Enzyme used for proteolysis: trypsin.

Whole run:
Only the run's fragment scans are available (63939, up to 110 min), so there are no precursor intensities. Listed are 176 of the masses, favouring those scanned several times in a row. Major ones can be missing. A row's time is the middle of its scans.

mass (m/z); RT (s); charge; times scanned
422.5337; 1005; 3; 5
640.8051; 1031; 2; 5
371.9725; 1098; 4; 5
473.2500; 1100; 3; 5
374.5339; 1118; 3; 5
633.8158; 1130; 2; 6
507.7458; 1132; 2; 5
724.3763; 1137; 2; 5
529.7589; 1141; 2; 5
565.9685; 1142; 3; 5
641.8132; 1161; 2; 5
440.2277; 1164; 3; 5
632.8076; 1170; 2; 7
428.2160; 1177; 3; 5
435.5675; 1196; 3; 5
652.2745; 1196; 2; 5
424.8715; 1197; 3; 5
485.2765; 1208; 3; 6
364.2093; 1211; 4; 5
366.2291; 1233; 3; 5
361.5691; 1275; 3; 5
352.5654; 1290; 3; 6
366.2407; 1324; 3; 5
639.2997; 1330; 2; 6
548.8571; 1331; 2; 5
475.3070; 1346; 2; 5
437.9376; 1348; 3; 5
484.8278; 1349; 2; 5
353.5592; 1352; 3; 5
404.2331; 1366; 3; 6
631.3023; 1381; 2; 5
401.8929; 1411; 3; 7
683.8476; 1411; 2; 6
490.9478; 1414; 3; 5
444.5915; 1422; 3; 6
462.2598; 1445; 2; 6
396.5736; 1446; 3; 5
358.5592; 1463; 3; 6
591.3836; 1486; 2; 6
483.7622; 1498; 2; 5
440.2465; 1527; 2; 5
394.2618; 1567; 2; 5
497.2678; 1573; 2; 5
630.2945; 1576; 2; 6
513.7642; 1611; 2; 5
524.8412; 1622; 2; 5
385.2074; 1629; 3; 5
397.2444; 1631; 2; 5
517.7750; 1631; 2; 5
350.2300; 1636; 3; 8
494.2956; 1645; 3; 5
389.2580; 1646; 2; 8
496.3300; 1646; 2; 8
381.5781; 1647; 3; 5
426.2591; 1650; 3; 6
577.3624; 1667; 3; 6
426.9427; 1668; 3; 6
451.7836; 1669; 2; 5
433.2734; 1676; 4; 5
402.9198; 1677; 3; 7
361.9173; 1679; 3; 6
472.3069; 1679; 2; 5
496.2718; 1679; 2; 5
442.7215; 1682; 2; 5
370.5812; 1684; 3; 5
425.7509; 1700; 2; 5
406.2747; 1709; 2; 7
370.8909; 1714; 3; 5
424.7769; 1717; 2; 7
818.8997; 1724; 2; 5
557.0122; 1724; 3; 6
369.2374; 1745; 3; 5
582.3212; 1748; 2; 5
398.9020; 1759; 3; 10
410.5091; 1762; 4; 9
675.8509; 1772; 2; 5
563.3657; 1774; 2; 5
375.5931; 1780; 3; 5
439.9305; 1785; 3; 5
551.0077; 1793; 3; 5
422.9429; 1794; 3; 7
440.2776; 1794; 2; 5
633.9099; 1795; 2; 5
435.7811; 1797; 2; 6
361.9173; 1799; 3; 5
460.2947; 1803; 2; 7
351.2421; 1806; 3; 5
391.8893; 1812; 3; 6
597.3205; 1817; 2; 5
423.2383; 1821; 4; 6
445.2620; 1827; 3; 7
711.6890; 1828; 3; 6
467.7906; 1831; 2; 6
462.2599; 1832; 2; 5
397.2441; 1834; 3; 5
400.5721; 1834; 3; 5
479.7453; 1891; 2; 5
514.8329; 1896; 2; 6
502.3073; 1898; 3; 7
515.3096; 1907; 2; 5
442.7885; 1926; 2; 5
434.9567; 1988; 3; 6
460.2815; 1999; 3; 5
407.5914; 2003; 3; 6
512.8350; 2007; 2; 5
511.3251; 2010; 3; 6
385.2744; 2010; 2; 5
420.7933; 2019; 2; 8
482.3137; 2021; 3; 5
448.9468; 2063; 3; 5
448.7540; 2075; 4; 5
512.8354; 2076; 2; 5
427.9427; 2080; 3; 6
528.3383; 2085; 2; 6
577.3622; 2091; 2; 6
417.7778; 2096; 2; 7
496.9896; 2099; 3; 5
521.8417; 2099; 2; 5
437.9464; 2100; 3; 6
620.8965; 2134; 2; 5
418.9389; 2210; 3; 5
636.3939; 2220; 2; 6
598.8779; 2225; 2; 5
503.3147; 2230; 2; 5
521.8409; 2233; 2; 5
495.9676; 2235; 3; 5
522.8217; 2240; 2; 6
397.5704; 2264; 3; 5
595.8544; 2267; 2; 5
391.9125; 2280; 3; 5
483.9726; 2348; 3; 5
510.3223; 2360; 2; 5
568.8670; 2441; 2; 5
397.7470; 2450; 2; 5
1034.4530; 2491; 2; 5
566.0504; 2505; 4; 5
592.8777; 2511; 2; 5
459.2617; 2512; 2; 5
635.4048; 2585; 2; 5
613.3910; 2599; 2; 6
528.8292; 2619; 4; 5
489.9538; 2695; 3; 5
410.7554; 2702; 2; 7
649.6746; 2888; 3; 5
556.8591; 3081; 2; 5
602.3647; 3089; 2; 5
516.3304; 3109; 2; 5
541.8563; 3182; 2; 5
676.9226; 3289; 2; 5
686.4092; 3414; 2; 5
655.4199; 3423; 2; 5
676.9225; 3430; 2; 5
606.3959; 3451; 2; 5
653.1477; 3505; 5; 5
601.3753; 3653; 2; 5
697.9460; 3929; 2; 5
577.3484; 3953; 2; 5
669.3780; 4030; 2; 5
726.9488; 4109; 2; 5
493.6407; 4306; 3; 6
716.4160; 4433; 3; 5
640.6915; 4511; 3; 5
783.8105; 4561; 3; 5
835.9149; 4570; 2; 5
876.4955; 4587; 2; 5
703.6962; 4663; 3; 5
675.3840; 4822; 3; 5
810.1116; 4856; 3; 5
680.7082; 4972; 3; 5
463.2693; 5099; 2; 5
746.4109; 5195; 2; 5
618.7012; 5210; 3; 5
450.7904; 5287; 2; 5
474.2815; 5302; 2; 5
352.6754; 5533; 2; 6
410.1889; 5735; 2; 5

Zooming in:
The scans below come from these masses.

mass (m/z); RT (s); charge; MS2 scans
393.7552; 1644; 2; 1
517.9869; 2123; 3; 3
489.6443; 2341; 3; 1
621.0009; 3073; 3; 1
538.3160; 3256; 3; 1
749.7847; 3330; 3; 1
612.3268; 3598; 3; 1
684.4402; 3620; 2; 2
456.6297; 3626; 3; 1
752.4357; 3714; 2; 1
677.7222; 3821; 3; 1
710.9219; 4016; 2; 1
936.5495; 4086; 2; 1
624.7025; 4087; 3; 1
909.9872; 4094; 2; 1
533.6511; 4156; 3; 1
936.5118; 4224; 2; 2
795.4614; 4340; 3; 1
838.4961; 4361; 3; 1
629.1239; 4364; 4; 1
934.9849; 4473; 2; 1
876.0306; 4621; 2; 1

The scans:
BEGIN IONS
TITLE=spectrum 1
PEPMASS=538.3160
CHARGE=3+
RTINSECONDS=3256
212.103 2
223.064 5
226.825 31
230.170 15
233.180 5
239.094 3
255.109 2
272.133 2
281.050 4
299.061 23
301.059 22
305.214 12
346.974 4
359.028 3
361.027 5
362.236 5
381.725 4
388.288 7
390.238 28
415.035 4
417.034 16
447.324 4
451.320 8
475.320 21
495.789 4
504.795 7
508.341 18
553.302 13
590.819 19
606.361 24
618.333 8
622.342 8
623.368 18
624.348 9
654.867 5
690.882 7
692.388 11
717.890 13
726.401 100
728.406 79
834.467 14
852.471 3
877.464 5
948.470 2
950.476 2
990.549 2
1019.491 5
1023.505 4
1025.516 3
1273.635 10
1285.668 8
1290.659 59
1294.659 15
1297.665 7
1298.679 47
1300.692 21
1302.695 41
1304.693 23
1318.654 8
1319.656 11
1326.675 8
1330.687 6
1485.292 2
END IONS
Assignment: [TMTpro]-GLMLDRDGK[TMTpro] (confidence 99%)
Fragment assignments: 305.214 is tag ion, 362.236 is b1, 381.725 is y4-NH3(2+), 390.238 is y4(2+), 447.324 is a2, 451.320 is y1, 475.320 is b2, 495.789 is b6(2+), 508.341 is y2, 553.302 is b7(2+), 606.361 is b3, 623.368 is y3, 834.467 is b5, 877.464 is y5-NH3, 990.549 is y6-NH3

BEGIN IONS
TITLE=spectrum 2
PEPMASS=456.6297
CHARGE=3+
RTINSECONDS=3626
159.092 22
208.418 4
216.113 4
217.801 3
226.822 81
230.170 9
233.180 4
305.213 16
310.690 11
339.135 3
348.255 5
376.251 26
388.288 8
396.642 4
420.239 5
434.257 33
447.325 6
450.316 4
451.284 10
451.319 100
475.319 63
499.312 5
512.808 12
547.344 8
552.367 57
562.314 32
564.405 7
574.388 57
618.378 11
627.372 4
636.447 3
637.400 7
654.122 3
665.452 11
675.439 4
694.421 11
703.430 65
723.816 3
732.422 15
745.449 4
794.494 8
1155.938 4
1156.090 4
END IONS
Assignment: [TMTpro]-AVVEITK[TMTpro] (confidence 98%)
Fragment assignments: 305.213 is tag ion, 348.255 is a1, 376.251 is b1, 447.325 is a2, 451.319 is y1, 475.319 is b2, 552.367 is y2, 574.388 is b3, 665.452 is y3, 675.439 is a4, 703.430 is b4, 794.494 is y4

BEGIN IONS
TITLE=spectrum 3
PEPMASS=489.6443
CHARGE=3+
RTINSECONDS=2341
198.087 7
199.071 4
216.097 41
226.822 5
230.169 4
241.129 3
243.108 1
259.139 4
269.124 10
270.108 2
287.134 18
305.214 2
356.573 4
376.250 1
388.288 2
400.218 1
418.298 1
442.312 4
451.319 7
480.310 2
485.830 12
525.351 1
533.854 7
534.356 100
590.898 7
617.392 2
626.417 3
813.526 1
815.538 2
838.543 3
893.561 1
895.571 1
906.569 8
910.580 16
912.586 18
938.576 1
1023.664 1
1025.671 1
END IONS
Assignment: NTAIPSK[TMTpro]K[TMTpro] (confidence 99%)
Fragment assignments: 198.087 is b2-H2O, 199.071 is b2-NH3, 216.097 is b2, 259.139 is a3, 269.124 is b3-H2O, 270.108 is b3-NH3, 287.134 is b3, 305.214 is tag ion, 400.218 is b4, 442.312 is y2(2+), 451.319 is y1, 485.830 is y3(2+), 525.351 is y4-H2O(2+), 534.356 is y4(2+), 590.898 is y5(2+), 617.392 is internal PSK[TMTpro], 626.417 is y6(2+)

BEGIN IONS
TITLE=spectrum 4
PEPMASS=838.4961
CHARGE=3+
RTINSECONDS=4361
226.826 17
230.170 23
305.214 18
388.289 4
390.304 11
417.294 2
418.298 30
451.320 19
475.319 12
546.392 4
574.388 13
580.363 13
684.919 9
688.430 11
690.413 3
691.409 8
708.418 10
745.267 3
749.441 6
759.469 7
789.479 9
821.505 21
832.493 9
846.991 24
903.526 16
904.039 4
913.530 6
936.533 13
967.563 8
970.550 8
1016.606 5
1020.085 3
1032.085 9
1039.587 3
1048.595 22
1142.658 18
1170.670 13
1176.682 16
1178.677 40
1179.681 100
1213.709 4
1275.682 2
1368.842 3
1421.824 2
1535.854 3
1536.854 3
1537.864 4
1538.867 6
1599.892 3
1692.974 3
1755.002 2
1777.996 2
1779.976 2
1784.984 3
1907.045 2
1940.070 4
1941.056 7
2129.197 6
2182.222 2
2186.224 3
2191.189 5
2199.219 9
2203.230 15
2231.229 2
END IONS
Assignment: [TMTpro]-IGVNAGSLEK[TMTpro]DLQEK[TMTpro] (confidence 99%)
Fragment assignments: 305.214 is tag ion, 390.304 is a1, 418.298 is b1, 451.320 is y1, 475.319 is b2, 546.392 is a3, 574.388 is b3, 580.363 is y2, 684.919 is y6(2+), 688.430 is b4, 690.413 is y3-H2O, 708.418 is y3, 749.441 is y7(2+), 759.469 is b5, 789.479 is b10(2+), 821.505 is y4, 832.493 is precursor-H2O(3+), 846.991 is b11(2+), 903.526 is b7, 913.530 is y11(2+), 936.533 is y5, 967.563 is b13(2+), 970.550 is y12(2+), 1016.606 is b8, 1020.085 is y13(2+), 1032.085 is b14(2+), 1039.587 is y14-H2O(2+), 1048.595 is y14(2+), 1368.842 is y6, 1692.974 is b11, 1755.002 is y10

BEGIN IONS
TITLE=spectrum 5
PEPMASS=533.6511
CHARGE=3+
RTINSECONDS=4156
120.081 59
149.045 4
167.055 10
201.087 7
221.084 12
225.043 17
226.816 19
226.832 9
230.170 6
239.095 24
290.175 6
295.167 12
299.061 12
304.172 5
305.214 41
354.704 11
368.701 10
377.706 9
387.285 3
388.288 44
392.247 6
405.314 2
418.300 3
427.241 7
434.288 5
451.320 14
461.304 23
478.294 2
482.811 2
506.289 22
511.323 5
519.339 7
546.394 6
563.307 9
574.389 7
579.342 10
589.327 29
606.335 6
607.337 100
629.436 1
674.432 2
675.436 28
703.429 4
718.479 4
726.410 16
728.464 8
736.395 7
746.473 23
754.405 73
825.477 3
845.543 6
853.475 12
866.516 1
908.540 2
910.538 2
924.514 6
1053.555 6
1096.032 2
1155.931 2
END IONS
Assignment: no confident match

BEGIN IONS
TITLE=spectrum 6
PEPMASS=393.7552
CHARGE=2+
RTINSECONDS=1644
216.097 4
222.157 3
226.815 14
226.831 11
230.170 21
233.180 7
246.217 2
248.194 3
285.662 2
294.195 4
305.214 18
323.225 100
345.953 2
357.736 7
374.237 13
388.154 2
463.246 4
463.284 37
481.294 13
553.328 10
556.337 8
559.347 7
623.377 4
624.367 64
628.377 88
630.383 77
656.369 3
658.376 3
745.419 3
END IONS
Assignment: no reliable match

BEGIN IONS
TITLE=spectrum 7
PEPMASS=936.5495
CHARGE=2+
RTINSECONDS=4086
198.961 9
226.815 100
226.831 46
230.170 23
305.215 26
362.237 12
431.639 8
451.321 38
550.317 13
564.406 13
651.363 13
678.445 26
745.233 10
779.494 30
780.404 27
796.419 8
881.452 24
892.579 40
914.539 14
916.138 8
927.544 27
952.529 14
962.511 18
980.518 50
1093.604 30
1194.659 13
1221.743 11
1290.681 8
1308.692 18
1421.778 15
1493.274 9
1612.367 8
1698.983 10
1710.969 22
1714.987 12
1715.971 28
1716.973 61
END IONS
Assignment: [TMTpro]-GSTTETVLTNLK[TMTpro] (confidence 99%)
Fragment assignments: 305.215 is tag ion, 362.237 is b1, 451.321 is y1, 550.317 is b3, 564.406 is y2, 651.363 is b4, 678.445 is y3, 779.494 is y4, 780.404 is b5, 881.452 is b6, 892.579 is y5, 927.544 is precursor-H2O(2+), 952.529 is a7, 962.511 is b7-H2O, 980.518 is b7, 1093.604 is b8, 1194.659 is b9, 1221.743 is y8, 1290.681 is b10-H2O, 1308.692 is b10, 1421.778 is b11

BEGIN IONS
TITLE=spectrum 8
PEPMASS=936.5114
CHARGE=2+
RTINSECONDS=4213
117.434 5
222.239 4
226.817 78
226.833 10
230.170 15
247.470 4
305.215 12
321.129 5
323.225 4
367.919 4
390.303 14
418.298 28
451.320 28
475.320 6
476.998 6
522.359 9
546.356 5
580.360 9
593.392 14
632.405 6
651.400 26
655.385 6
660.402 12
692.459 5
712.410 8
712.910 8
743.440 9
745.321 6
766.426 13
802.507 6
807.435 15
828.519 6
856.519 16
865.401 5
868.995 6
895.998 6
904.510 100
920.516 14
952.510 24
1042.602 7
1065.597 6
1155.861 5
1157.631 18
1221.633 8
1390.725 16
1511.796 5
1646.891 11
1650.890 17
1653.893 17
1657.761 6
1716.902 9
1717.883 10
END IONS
Assignment: [TMTpro]-IGANM[Oxidation]IWDAEK[TMTpro] (confidence 99%)
Fragment assignments: 305.215 is tag ion, 390.303 is a1, 418.298 is b1, 451.320 is y1, 475.320 is b2, 546.356 is b3, 580.360 is y2, 632.405 is a4, 651.400 is y3, 660.402 is b4, 743.440 is b5-CH4SO, 766.426 is y4, 807.435 is b5, 856.519 is b6-CH4SO, 904.510 is precursor-CH4SO(2+), 920.516 is b6, 952.510 is y5, 1042.602 is b7-CH4SO, 1065.597 is y6, 1157.631 is b8-CH4SO, 1221.633 is b8, 1390.725 is y10-CH4SO

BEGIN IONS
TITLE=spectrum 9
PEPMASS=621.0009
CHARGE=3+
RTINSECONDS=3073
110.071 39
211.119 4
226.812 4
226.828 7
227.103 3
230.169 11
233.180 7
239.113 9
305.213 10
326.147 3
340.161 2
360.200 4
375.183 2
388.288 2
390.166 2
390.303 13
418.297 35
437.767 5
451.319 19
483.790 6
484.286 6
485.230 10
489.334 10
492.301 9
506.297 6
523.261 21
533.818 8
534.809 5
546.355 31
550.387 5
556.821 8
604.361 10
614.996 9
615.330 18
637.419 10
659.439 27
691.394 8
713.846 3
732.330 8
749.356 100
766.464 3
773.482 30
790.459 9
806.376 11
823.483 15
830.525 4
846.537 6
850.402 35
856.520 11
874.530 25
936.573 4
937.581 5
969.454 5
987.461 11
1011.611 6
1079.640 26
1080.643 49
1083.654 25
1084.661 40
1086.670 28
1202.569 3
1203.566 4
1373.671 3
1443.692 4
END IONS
Assignment: [TMTpro]-IAGLNTHTPEYGQR (confidence 99%)
Fragment assignments: 110.071 is Imm-H, 211.119 is internal TH-CO, 227.103 is internal PE, 239.113 is internal TH, 305.213 is tag ion, 340.161 is internal THT, 360.200 is y3, 375.183 is y6(2+), 390.166 is internal PEY, 390.303 is a1, 418.297 is b1, 485.230 is y8-H2O(2+), 489.334 is b2, 506.297 is b7(2+), 523.261 is y4, 546.355 is b3, 556.821 is b8(2+), 614.996 is precursor-H2O(3+), 615.330 is precursor-NH3(3+), 659.439 is b4, 732.330 is y6-NH3, 749.356 is y6, 773.482 is b5, 846.537 is a6, 850.402 is y7, 856.520 is b6-H2O, 874.530 is b6, 969.454 is y8-H2O, 987.461 is y8, 1443.692 is y13

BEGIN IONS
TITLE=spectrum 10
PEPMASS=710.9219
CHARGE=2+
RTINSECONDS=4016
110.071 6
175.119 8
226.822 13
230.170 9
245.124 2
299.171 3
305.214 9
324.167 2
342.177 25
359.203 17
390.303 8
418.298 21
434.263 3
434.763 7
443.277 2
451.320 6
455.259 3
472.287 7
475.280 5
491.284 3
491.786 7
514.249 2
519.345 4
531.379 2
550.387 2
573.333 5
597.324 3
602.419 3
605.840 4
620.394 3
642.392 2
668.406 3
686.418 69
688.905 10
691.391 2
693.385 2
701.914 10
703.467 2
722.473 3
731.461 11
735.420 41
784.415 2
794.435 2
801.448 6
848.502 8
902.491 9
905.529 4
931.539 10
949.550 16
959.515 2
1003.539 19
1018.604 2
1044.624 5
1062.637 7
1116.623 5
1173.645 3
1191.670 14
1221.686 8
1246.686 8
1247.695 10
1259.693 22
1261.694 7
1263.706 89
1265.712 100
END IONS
Assignment: [TMTpro]-LTTDITLPSR (confidence 99%)
Fragment assignments: 175.119 is y1, 245.124 is y2-NH3, 305.214 is tag ion, 342.177 is y3-NH3, 359.203 is y3, 390.303 is a1, 418.298 is b1, 455.259 is y4-NH3, 472.287 is y4, 519.345 is b2, 573.333 is y5, 620.394 is b3, 668.406 is y6-H2O, 686.418 is y6, 701.914 is precursor-H2O(2+), 735.420 is b4, 784.415 is y7-NH3, 801.448 is y7, 848.502 is b5, 902.491 is y8, 931.539 is b6-H2O, 949.550 is b6, 1003.539 is y9, 1044.624 is b7-H2O, 1062.637 is b7

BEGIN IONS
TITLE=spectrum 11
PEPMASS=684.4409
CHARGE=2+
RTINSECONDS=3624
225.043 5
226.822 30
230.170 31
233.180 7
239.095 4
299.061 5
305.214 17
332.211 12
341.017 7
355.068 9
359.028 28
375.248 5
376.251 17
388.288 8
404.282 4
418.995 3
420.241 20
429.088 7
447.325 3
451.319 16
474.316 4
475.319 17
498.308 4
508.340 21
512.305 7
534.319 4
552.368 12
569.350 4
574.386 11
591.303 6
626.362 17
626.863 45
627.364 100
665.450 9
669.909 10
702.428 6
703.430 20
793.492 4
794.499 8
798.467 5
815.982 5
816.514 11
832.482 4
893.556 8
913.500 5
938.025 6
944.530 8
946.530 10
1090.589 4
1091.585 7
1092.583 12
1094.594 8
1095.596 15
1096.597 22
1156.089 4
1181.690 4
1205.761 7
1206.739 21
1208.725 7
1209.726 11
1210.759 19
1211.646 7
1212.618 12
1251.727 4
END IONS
The same neutral mass as scan 2, at another charge and at about the same time. Recurring here: scan 2's b1, b2, b3, b4, y1, y2, y3 and y4.
Assignment: [TMTpro]-AVVEITK[TMTpro] (confidence 99%)
Fragment assignments: 305.214 is tag ion, 376.251 is b1, 447.325 is a2, 451.319 is y1, 475.319 is b2, 552.368 is y2, 574.386 is b3, 665.450 is y3, 703.430 is b4, 794.499 is y4, 816.514 is b5, 893.556 is y5

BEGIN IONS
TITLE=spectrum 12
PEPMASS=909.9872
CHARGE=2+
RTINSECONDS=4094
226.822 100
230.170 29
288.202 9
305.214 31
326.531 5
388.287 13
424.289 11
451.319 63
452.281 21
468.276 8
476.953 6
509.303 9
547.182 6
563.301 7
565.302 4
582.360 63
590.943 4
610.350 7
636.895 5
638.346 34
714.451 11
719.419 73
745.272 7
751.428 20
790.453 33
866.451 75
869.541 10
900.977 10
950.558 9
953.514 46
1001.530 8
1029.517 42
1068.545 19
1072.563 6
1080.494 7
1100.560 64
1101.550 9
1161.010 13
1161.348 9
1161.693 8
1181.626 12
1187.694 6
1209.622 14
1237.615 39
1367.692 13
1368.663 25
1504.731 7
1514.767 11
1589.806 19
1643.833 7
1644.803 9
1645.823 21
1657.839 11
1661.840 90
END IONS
Assignment: [TMTpro]-FGELDYAHMK[TMTpro] (confidence 99%)
Fragment assignments: 305.214 is tag ion, 424.289 is a1, 451.319 is y1, 452.281 is b1, 509.303 is b2, 582.360 is y2, 610.350 is a3, 638.346 is b3, 719.419 is y3, 751.428 is b4, 790.453 is y4, 866.451 is b5, 900.977 is precursor-H2O(2+), 953.514 is y5, 1001.530 is a6, 1029.517 is b6, 1068.545 is y6, 1072.563 is a7, 1100.560 is b7, 1181.626 is y7, 1209.622 is a8, 1237.615 is b8, 1367.692 is y9, 1368.663 is b9

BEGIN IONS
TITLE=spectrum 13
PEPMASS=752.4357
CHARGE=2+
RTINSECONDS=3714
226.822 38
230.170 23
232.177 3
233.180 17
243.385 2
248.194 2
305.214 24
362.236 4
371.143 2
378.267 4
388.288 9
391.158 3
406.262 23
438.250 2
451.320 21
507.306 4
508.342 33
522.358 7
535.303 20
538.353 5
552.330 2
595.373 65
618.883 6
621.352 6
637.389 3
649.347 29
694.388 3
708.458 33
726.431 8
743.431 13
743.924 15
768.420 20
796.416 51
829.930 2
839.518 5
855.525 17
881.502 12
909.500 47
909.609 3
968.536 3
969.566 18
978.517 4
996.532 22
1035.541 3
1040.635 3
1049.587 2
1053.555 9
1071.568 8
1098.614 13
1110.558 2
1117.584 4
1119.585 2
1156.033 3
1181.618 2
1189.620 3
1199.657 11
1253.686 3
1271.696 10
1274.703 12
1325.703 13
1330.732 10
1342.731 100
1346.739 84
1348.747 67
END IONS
Assignment: [TMTpro]-TENFLSGK[TMTpro] (confidence 99%)
Fragment assignments: 305.214 is tag ion, 378.267 is a1, 391.158 is internal ENF, 406.262 is b1, 451.320 is y1, 507.306 is a2, 508.342 is y2, 535.303 is b2, 595.373 is y3, 621.352 is a3, 649.347 is b3, 708.458 is y4, 743.431 is precursor-H2O(2+), 743.924 is precursor-NH3(2+), 768.420 is a4, 796.416 is b4, 855.525 is y5, 881.502 is a5, 909.500 is b5, 968.536 is a6, 969.566 is y6, 978.517 is b6-H2O, 996.532 is b6, 1035.541 is b7-H2O, 1053.555 is b7, 1098.614 is y7

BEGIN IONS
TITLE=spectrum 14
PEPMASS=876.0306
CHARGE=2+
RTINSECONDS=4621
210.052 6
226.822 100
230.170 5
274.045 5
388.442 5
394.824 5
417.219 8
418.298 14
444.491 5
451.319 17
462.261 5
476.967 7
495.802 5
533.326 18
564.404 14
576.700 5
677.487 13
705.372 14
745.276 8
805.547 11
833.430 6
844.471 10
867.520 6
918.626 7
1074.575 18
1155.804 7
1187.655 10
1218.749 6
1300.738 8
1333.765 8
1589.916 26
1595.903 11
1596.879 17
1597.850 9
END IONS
Assignment: [TMTpro]-LN[Deamidated]GDQLQILK[TMTpro] (confidence 99%)
Fragment assignments: 418.298 is b1, 451.319 is y1, 533.326 is b2, 564.404 is y2, 677.487 is y3, 705.372 is b4, 805.547 is y4, 833.430 is b5, 867.520 is precursor-NH3(2+), 918.626 is y5, 1074.575 is b7, 1187.655 is b8, 1218.749 is y8, 1300.738 is b9, 1333.765 is y9

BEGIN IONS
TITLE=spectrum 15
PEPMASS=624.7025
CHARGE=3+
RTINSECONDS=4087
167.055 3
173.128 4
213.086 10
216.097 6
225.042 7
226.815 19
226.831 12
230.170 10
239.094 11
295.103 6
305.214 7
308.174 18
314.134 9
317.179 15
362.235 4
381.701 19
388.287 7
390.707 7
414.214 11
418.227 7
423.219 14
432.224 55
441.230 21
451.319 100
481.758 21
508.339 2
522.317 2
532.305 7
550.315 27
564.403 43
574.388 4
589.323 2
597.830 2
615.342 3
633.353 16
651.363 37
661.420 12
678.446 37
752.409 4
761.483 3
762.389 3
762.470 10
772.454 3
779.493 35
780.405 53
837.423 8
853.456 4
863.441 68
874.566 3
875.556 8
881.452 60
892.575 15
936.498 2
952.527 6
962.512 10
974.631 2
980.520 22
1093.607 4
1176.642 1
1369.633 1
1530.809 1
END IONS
Same neutral mass as scan 7, in a different charge state and at about the same time. Shared peaks include that scan's b6, b7, b8, y1, y2, y3, y4 and y5.
Assignment: [TMTpro]-GSTTETVLTNLK[TMTpro] (confidence 99%)
Fragment assignments: 216.097 is internal TN, 305.214 is tag ion, 362.235 is b1, 451.319 is y1, 522.317 is a3, 532.305 is b3-H2O, 550.315 is b3, 564.403 is y2, 633.353 is b4-H2O, 651.363 is b4, 661.420 is y3-NH3, 678.446 is y3, 752.409 is a5, 761.483 is y4-H2O, 762.389 is b5-H2O, 762.470 is y4-NH3, 779.493 is y4, 780.405 is b5, 853.456 is a6, 863.441 is b6-H2O, 874.566 is y5-H2O, 875.556 is y5-NH3, 881.452 is b6, 892.575 is y5, 952.527 is a7, 962.512 is b7-H2O, 980.520 is b7, 1093.607 is b8, 1176.642 is b9-H2O

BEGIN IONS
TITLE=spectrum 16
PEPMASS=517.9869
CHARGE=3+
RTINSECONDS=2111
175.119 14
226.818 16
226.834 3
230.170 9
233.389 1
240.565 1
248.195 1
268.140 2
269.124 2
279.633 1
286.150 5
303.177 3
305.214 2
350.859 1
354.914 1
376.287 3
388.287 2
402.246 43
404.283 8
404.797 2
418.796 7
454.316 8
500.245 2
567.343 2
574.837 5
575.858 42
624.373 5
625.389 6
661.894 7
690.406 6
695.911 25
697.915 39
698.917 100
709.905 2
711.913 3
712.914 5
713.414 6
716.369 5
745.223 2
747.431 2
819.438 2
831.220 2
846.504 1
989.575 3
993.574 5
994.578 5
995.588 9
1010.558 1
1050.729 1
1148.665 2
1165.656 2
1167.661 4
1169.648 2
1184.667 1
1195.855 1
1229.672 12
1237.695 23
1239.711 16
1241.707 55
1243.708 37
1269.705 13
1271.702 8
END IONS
Assignment: [TMTpro]-VK[TMTpro]AQDVQR (confidence 99%)
Fragment assignments: 175.119 is y1, 286.150 is y2-NH3, 303.177 is y2, 305.214 is tag ion, 376.287 is a1, 402.246 is y3, 404.283 is b1, 418.796 is b2(2+), 454.316 is b3(2+), 500.245 is y4-NH3, 567.343 is b5-NH3(2+), 574.837 is y7(2+), 575.858 is b5(2+), 625.389 is b6(2+), 716.369 is y6, 747.431 is internal K[TMTpro]AQD, 1148.665 is y7

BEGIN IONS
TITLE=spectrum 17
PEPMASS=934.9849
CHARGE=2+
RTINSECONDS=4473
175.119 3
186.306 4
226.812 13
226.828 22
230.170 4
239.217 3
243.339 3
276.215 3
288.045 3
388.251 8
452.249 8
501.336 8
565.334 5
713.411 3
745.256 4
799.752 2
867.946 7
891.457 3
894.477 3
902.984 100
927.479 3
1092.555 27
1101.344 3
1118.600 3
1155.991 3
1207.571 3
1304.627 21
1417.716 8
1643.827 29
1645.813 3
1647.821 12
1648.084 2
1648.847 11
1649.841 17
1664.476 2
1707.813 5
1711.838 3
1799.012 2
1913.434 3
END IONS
Assignment: [TMTpro]-M[Oxidation]LPDNINQWYVR (confidence 99%)
Fragment assignments: 175.119 is y1, 452.249 is b1, 501.336 is b2-CH4SO, 565.334 is b2, 713.411 is b4-CH4SO, 891.457 is b5, 902.984 is precursor-CH4SO(2+), 1092.555 is y8, 1118.600 is b7, 1207.571 is y9, 1304.627 is y10, 1417.716 is y11

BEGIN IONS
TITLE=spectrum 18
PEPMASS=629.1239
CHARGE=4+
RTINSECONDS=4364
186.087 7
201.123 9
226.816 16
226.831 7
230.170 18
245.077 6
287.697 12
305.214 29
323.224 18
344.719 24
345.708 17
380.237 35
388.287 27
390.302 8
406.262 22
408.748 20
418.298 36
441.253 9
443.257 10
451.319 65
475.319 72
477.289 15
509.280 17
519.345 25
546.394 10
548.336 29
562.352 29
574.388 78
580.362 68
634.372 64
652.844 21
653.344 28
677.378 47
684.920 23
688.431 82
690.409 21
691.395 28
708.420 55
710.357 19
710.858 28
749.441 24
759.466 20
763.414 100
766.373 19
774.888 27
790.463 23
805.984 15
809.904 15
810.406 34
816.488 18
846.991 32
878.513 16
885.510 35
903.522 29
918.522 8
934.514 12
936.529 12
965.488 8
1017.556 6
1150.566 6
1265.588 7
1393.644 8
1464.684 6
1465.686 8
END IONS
The same neutral mass as scan 4, in a different charge state and at about the same time. The peaks in common include scan 4's b7, b11(2+), y1, y2, y3, y5, y6(2+) and y7(2+).
Assignment: [TMTpro]-IGVNAGSLEK[TMTpro]DLQEK[TMTpro] (confidence 99%)
Fragment assignments: 186.087 is internal NA, 201.123 is internal SL, 305.214 is tag ion, 345.708 is y3-H2O(2+), 390.302 is a1, 418.298 is b1, 451.319 is y1, 475.319 is b2, 546.394 is a3, 548.336 is internal K[TMTpro]D, 562.352 is y2-H2O, 574.388 is b3, 580.362 is y2, 677.378 is internal EK[TMTpro]D, 684.920 is y6(2+), 688.431 is b4, 690.409 is y3-H2O, 691.395 is y3-NH3, 708.420 is y3, 749.441 is y7(2+), 759.466 is b5, 790.463 is internal LEK[TMTpro]D, 805.984 is y8(2+), 816.488 is b6, 846.991 is b11(2+), 885.510 is b7-H2O, 903.522 is b7, 918.522 is y5-H2O, 936.529 is y5

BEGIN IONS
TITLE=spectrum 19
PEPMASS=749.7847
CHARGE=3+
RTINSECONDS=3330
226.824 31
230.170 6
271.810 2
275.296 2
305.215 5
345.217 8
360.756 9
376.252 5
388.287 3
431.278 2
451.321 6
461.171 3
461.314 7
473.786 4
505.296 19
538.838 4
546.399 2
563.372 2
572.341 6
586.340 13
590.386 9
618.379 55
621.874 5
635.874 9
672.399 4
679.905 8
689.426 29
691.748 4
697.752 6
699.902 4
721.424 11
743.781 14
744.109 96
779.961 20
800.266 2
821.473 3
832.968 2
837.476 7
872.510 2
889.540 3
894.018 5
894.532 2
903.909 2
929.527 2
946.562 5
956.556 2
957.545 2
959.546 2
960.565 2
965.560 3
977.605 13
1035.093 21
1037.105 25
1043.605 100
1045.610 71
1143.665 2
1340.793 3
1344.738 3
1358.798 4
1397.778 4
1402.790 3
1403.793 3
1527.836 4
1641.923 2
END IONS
Assignment: [TMTpro]-RIDTVGPQVGAELK[TMTpro]R (confidence 99%)
Fragment assignments: 305.215 is tag ion, 345.217 is b3(2+), 360.756 is y3(2+), 461.314 is b1, 473.786 is b6(2+), 538.838 is y7(2+), 546.399 is a2, 586.340 is b8(2+), 590.386 is y2-NH3, 635.874 is b9(2+), 672.399 is b3-NH3, 679.905 is y10(2+), 689.426 is b3, 699.902 is b11(2+), 743.781 is precursor-H2O(3+), 744.109 is precursor-NH3(3+), 779.961 is y12(2+), 837.476 is y13(2+), 872.510 is b5-NH3, 889.540 is b5, 894.018 is y14(2+), 929.527 is b6-NH3, 946.562 is b6, 977.605 is y6, 1037.105 is b14(2+), 1043.605 is b7, 1340.793 is y10-H2O, 1358.798 is y10, 1527.836 is b12

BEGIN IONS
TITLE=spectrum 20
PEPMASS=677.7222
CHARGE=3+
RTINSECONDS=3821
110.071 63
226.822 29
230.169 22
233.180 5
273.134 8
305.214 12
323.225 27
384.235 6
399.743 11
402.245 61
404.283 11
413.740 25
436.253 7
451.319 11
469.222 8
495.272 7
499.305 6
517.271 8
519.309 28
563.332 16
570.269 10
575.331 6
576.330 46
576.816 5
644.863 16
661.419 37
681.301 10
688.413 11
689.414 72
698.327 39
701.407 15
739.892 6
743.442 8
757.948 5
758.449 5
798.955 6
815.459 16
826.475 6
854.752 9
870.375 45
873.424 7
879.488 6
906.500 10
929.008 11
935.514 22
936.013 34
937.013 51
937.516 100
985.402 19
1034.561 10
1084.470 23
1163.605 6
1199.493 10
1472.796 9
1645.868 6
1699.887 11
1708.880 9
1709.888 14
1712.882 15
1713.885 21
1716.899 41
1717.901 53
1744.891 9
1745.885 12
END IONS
Assignment: [TMTpro]-MK[TMTpro]EQYLIDQVR (confidence 99%)
Fragment assignments: 305.214 is tag ion, 384.235 is y3-H2O, 402.245 is y3, 436.253 is b1, 499.305 is b3(2+), 517.271 is y4, 563.332 is b4(2+), 644.863 is b5(2+), 701.407 is b6(2+), 743.442 is y6, 757.948 is b7(2+), 758.449 is b7(2+) isotope, 815.459 is b8(2+), 879.488 is b9(2+), 906.500 is y7, 1034.561 is y8, 1163.605 is y9

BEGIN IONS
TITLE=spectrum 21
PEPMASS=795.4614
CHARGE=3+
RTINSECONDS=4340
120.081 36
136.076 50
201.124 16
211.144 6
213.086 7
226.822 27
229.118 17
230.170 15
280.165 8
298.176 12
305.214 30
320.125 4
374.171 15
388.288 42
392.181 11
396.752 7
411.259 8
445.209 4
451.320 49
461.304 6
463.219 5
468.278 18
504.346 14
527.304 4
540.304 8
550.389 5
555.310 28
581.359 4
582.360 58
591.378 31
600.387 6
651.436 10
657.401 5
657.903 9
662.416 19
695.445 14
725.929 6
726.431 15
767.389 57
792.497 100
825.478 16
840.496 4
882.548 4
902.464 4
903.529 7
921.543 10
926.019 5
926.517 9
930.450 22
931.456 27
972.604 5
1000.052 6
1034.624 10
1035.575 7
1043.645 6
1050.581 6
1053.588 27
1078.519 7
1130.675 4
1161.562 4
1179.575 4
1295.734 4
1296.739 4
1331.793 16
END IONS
Assignment: EVYASAK[TMTpro]PTVLEPIMK[TMTpro] (confidence 99%)
Fragment assignments: 136.076 is Imm-Y, 201.124 is a2, 211.144 is internal PI, 229.118 is b2, 280.165 is internal PTV-H2O, 298.176 is internal PTV, 305.214 is tag ion, 374.171 is b3-H2O, 392.181 is b3, 396.752 is y4(2+), 411.259 is internal PTVL, 445.209 is b4-H2O, 451.320 is y1, 463.219 is b4, 504.346 is internal AK[TMTpro], 527.304 is b7(2+), 540.304 is internal PTVLE, 582.360 is y2, 591.378 is internal SAK[TMTpro], 657.401 is y9-H2O(2+), 662.416 is internal ASAK[TMTpro], 695.445 is y3, 792.497 is y4, 882.548 is y10(2+), 903.529 is y5-H2O, 921.543 is y5, 1034.624 is y6, 1035.575 is b7-H2O, 1053.588 is b7, 1331.793 is y9

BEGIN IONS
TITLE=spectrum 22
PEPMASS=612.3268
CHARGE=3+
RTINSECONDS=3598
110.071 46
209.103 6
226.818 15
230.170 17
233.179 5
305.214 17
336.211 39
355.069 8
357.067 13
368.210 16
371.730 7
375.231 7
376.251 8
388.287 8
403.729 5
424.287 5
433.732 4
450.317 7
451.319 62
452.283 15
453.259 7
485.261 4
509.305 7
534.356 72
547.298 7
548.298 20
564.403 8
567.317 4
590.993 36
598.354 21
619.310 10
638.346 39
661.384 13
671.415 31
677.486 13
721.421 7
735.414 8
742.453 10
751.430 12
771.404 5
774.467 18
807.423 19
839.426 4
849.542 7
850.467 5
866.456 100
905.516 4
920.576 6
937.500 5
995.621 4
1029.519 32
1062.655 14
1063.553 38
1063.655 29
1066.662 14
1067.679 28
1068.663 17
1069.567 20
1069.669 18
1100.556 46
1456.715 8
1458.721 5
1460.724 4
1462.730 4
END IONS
Against scan 12, the neutral mass is about 16.00 Da heavier. The peaks in common include that scan's b1, b2, b3, b4, b5, b6, b7 and y1. Shifted by that mass: scan 12's y2 to 598.354, y3 to 735.414.
Assignment: [TMTpro]-FGELDYAHM[Oxidation]K[TMTpro] (confidence 99%)
Fragment assignments: 110.071 is Imm-H, 305.214 is tag ion, 336.211 is y3-CH4SO(2+), 368.210 is y3(2+), 371.730 is y4-CH4SO(2+), 403.729 is y4(2+), 424.287 is a1, 451.319 is y1, 452.283 is b1, 453.259 is y5-CH4SO(2+), 485.261 is y5(2+), 509.305 is b2, 534.356 is y2-CH4SO, 590.993 is precursor-CH4SO(3+), 598.354 is y2, 619.310 is b8(2+), 638.346 is b3, 671.415 is y3-CH4SO, 735.414 is y3, 742.453 is y4-CH4SO, 751.430 is b4, 866.456 is b5, 905.516 is y5-CH4SO, 1029.519 is b6, 1100.556 is b7

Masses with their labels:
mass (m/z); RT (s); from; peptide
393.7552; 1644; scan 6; unassigned
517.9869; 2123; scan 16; [TMTpro]-VK[TMTpro]AQDVQR
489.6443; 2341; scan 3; NTAIPSK[TMTpro]K[TMTpro]
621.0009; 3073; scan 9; [TMTpro]-IAGLNTHTPEYGQR
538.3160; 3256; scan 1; [TMTpro]-GLMLDRDGK[TMTpro]
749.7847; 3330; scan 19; [TMTpro]-RIDTVGPQVGAELK[TMTpro]R
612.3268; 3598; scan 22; [TMTpro]-FGELDYAHM[Oxidation]K[TMTpro]
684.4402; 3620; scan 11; [TMTpro]-AVVEITK[TMTpro]
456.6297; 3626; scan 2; [TMTpro]-AVVEITK[TMTpro]
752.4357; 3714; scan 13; [TMTpro]-TENFLSGK[TMTpro]
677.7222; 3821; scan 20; [TMTpro]-MK[TMTpro]EQYLIDQVR
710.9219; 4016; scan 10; [TMTpro]-LTTDITLPSR
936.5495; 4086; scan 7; [TMTpro]-GSTTETVLTNLK[TMTpro]
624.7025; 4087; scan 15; [TMTpro]-GSTTETVLTNLK[TMTpro]
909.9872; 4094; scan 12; [TMTpro]-FGELDYAHMK[TMTpro]
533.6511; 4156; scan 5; unassigned
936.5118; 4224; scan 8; [TMTpro]-IGANM[Oxidation]IWDAEK[TMTpro]
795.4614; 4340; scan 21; EVYASAK[TMTpro]PTVLEPIMK[TMTpro]
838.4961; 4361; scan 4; [TMTpro]-IGVNAGSLEK[TMTpro]DLQEK[TMTpro]
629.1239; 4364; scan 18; [TMTpro]-IGVNAGSLEK[TMTpro]DLQEK[TMTpro]
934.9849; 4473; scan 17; [TMTpro]-M[Oxidation]LPDNINQWYVR
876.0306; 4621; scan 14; [TMTpro]-LN[Deamidated]GDQLQILK[TMTpro]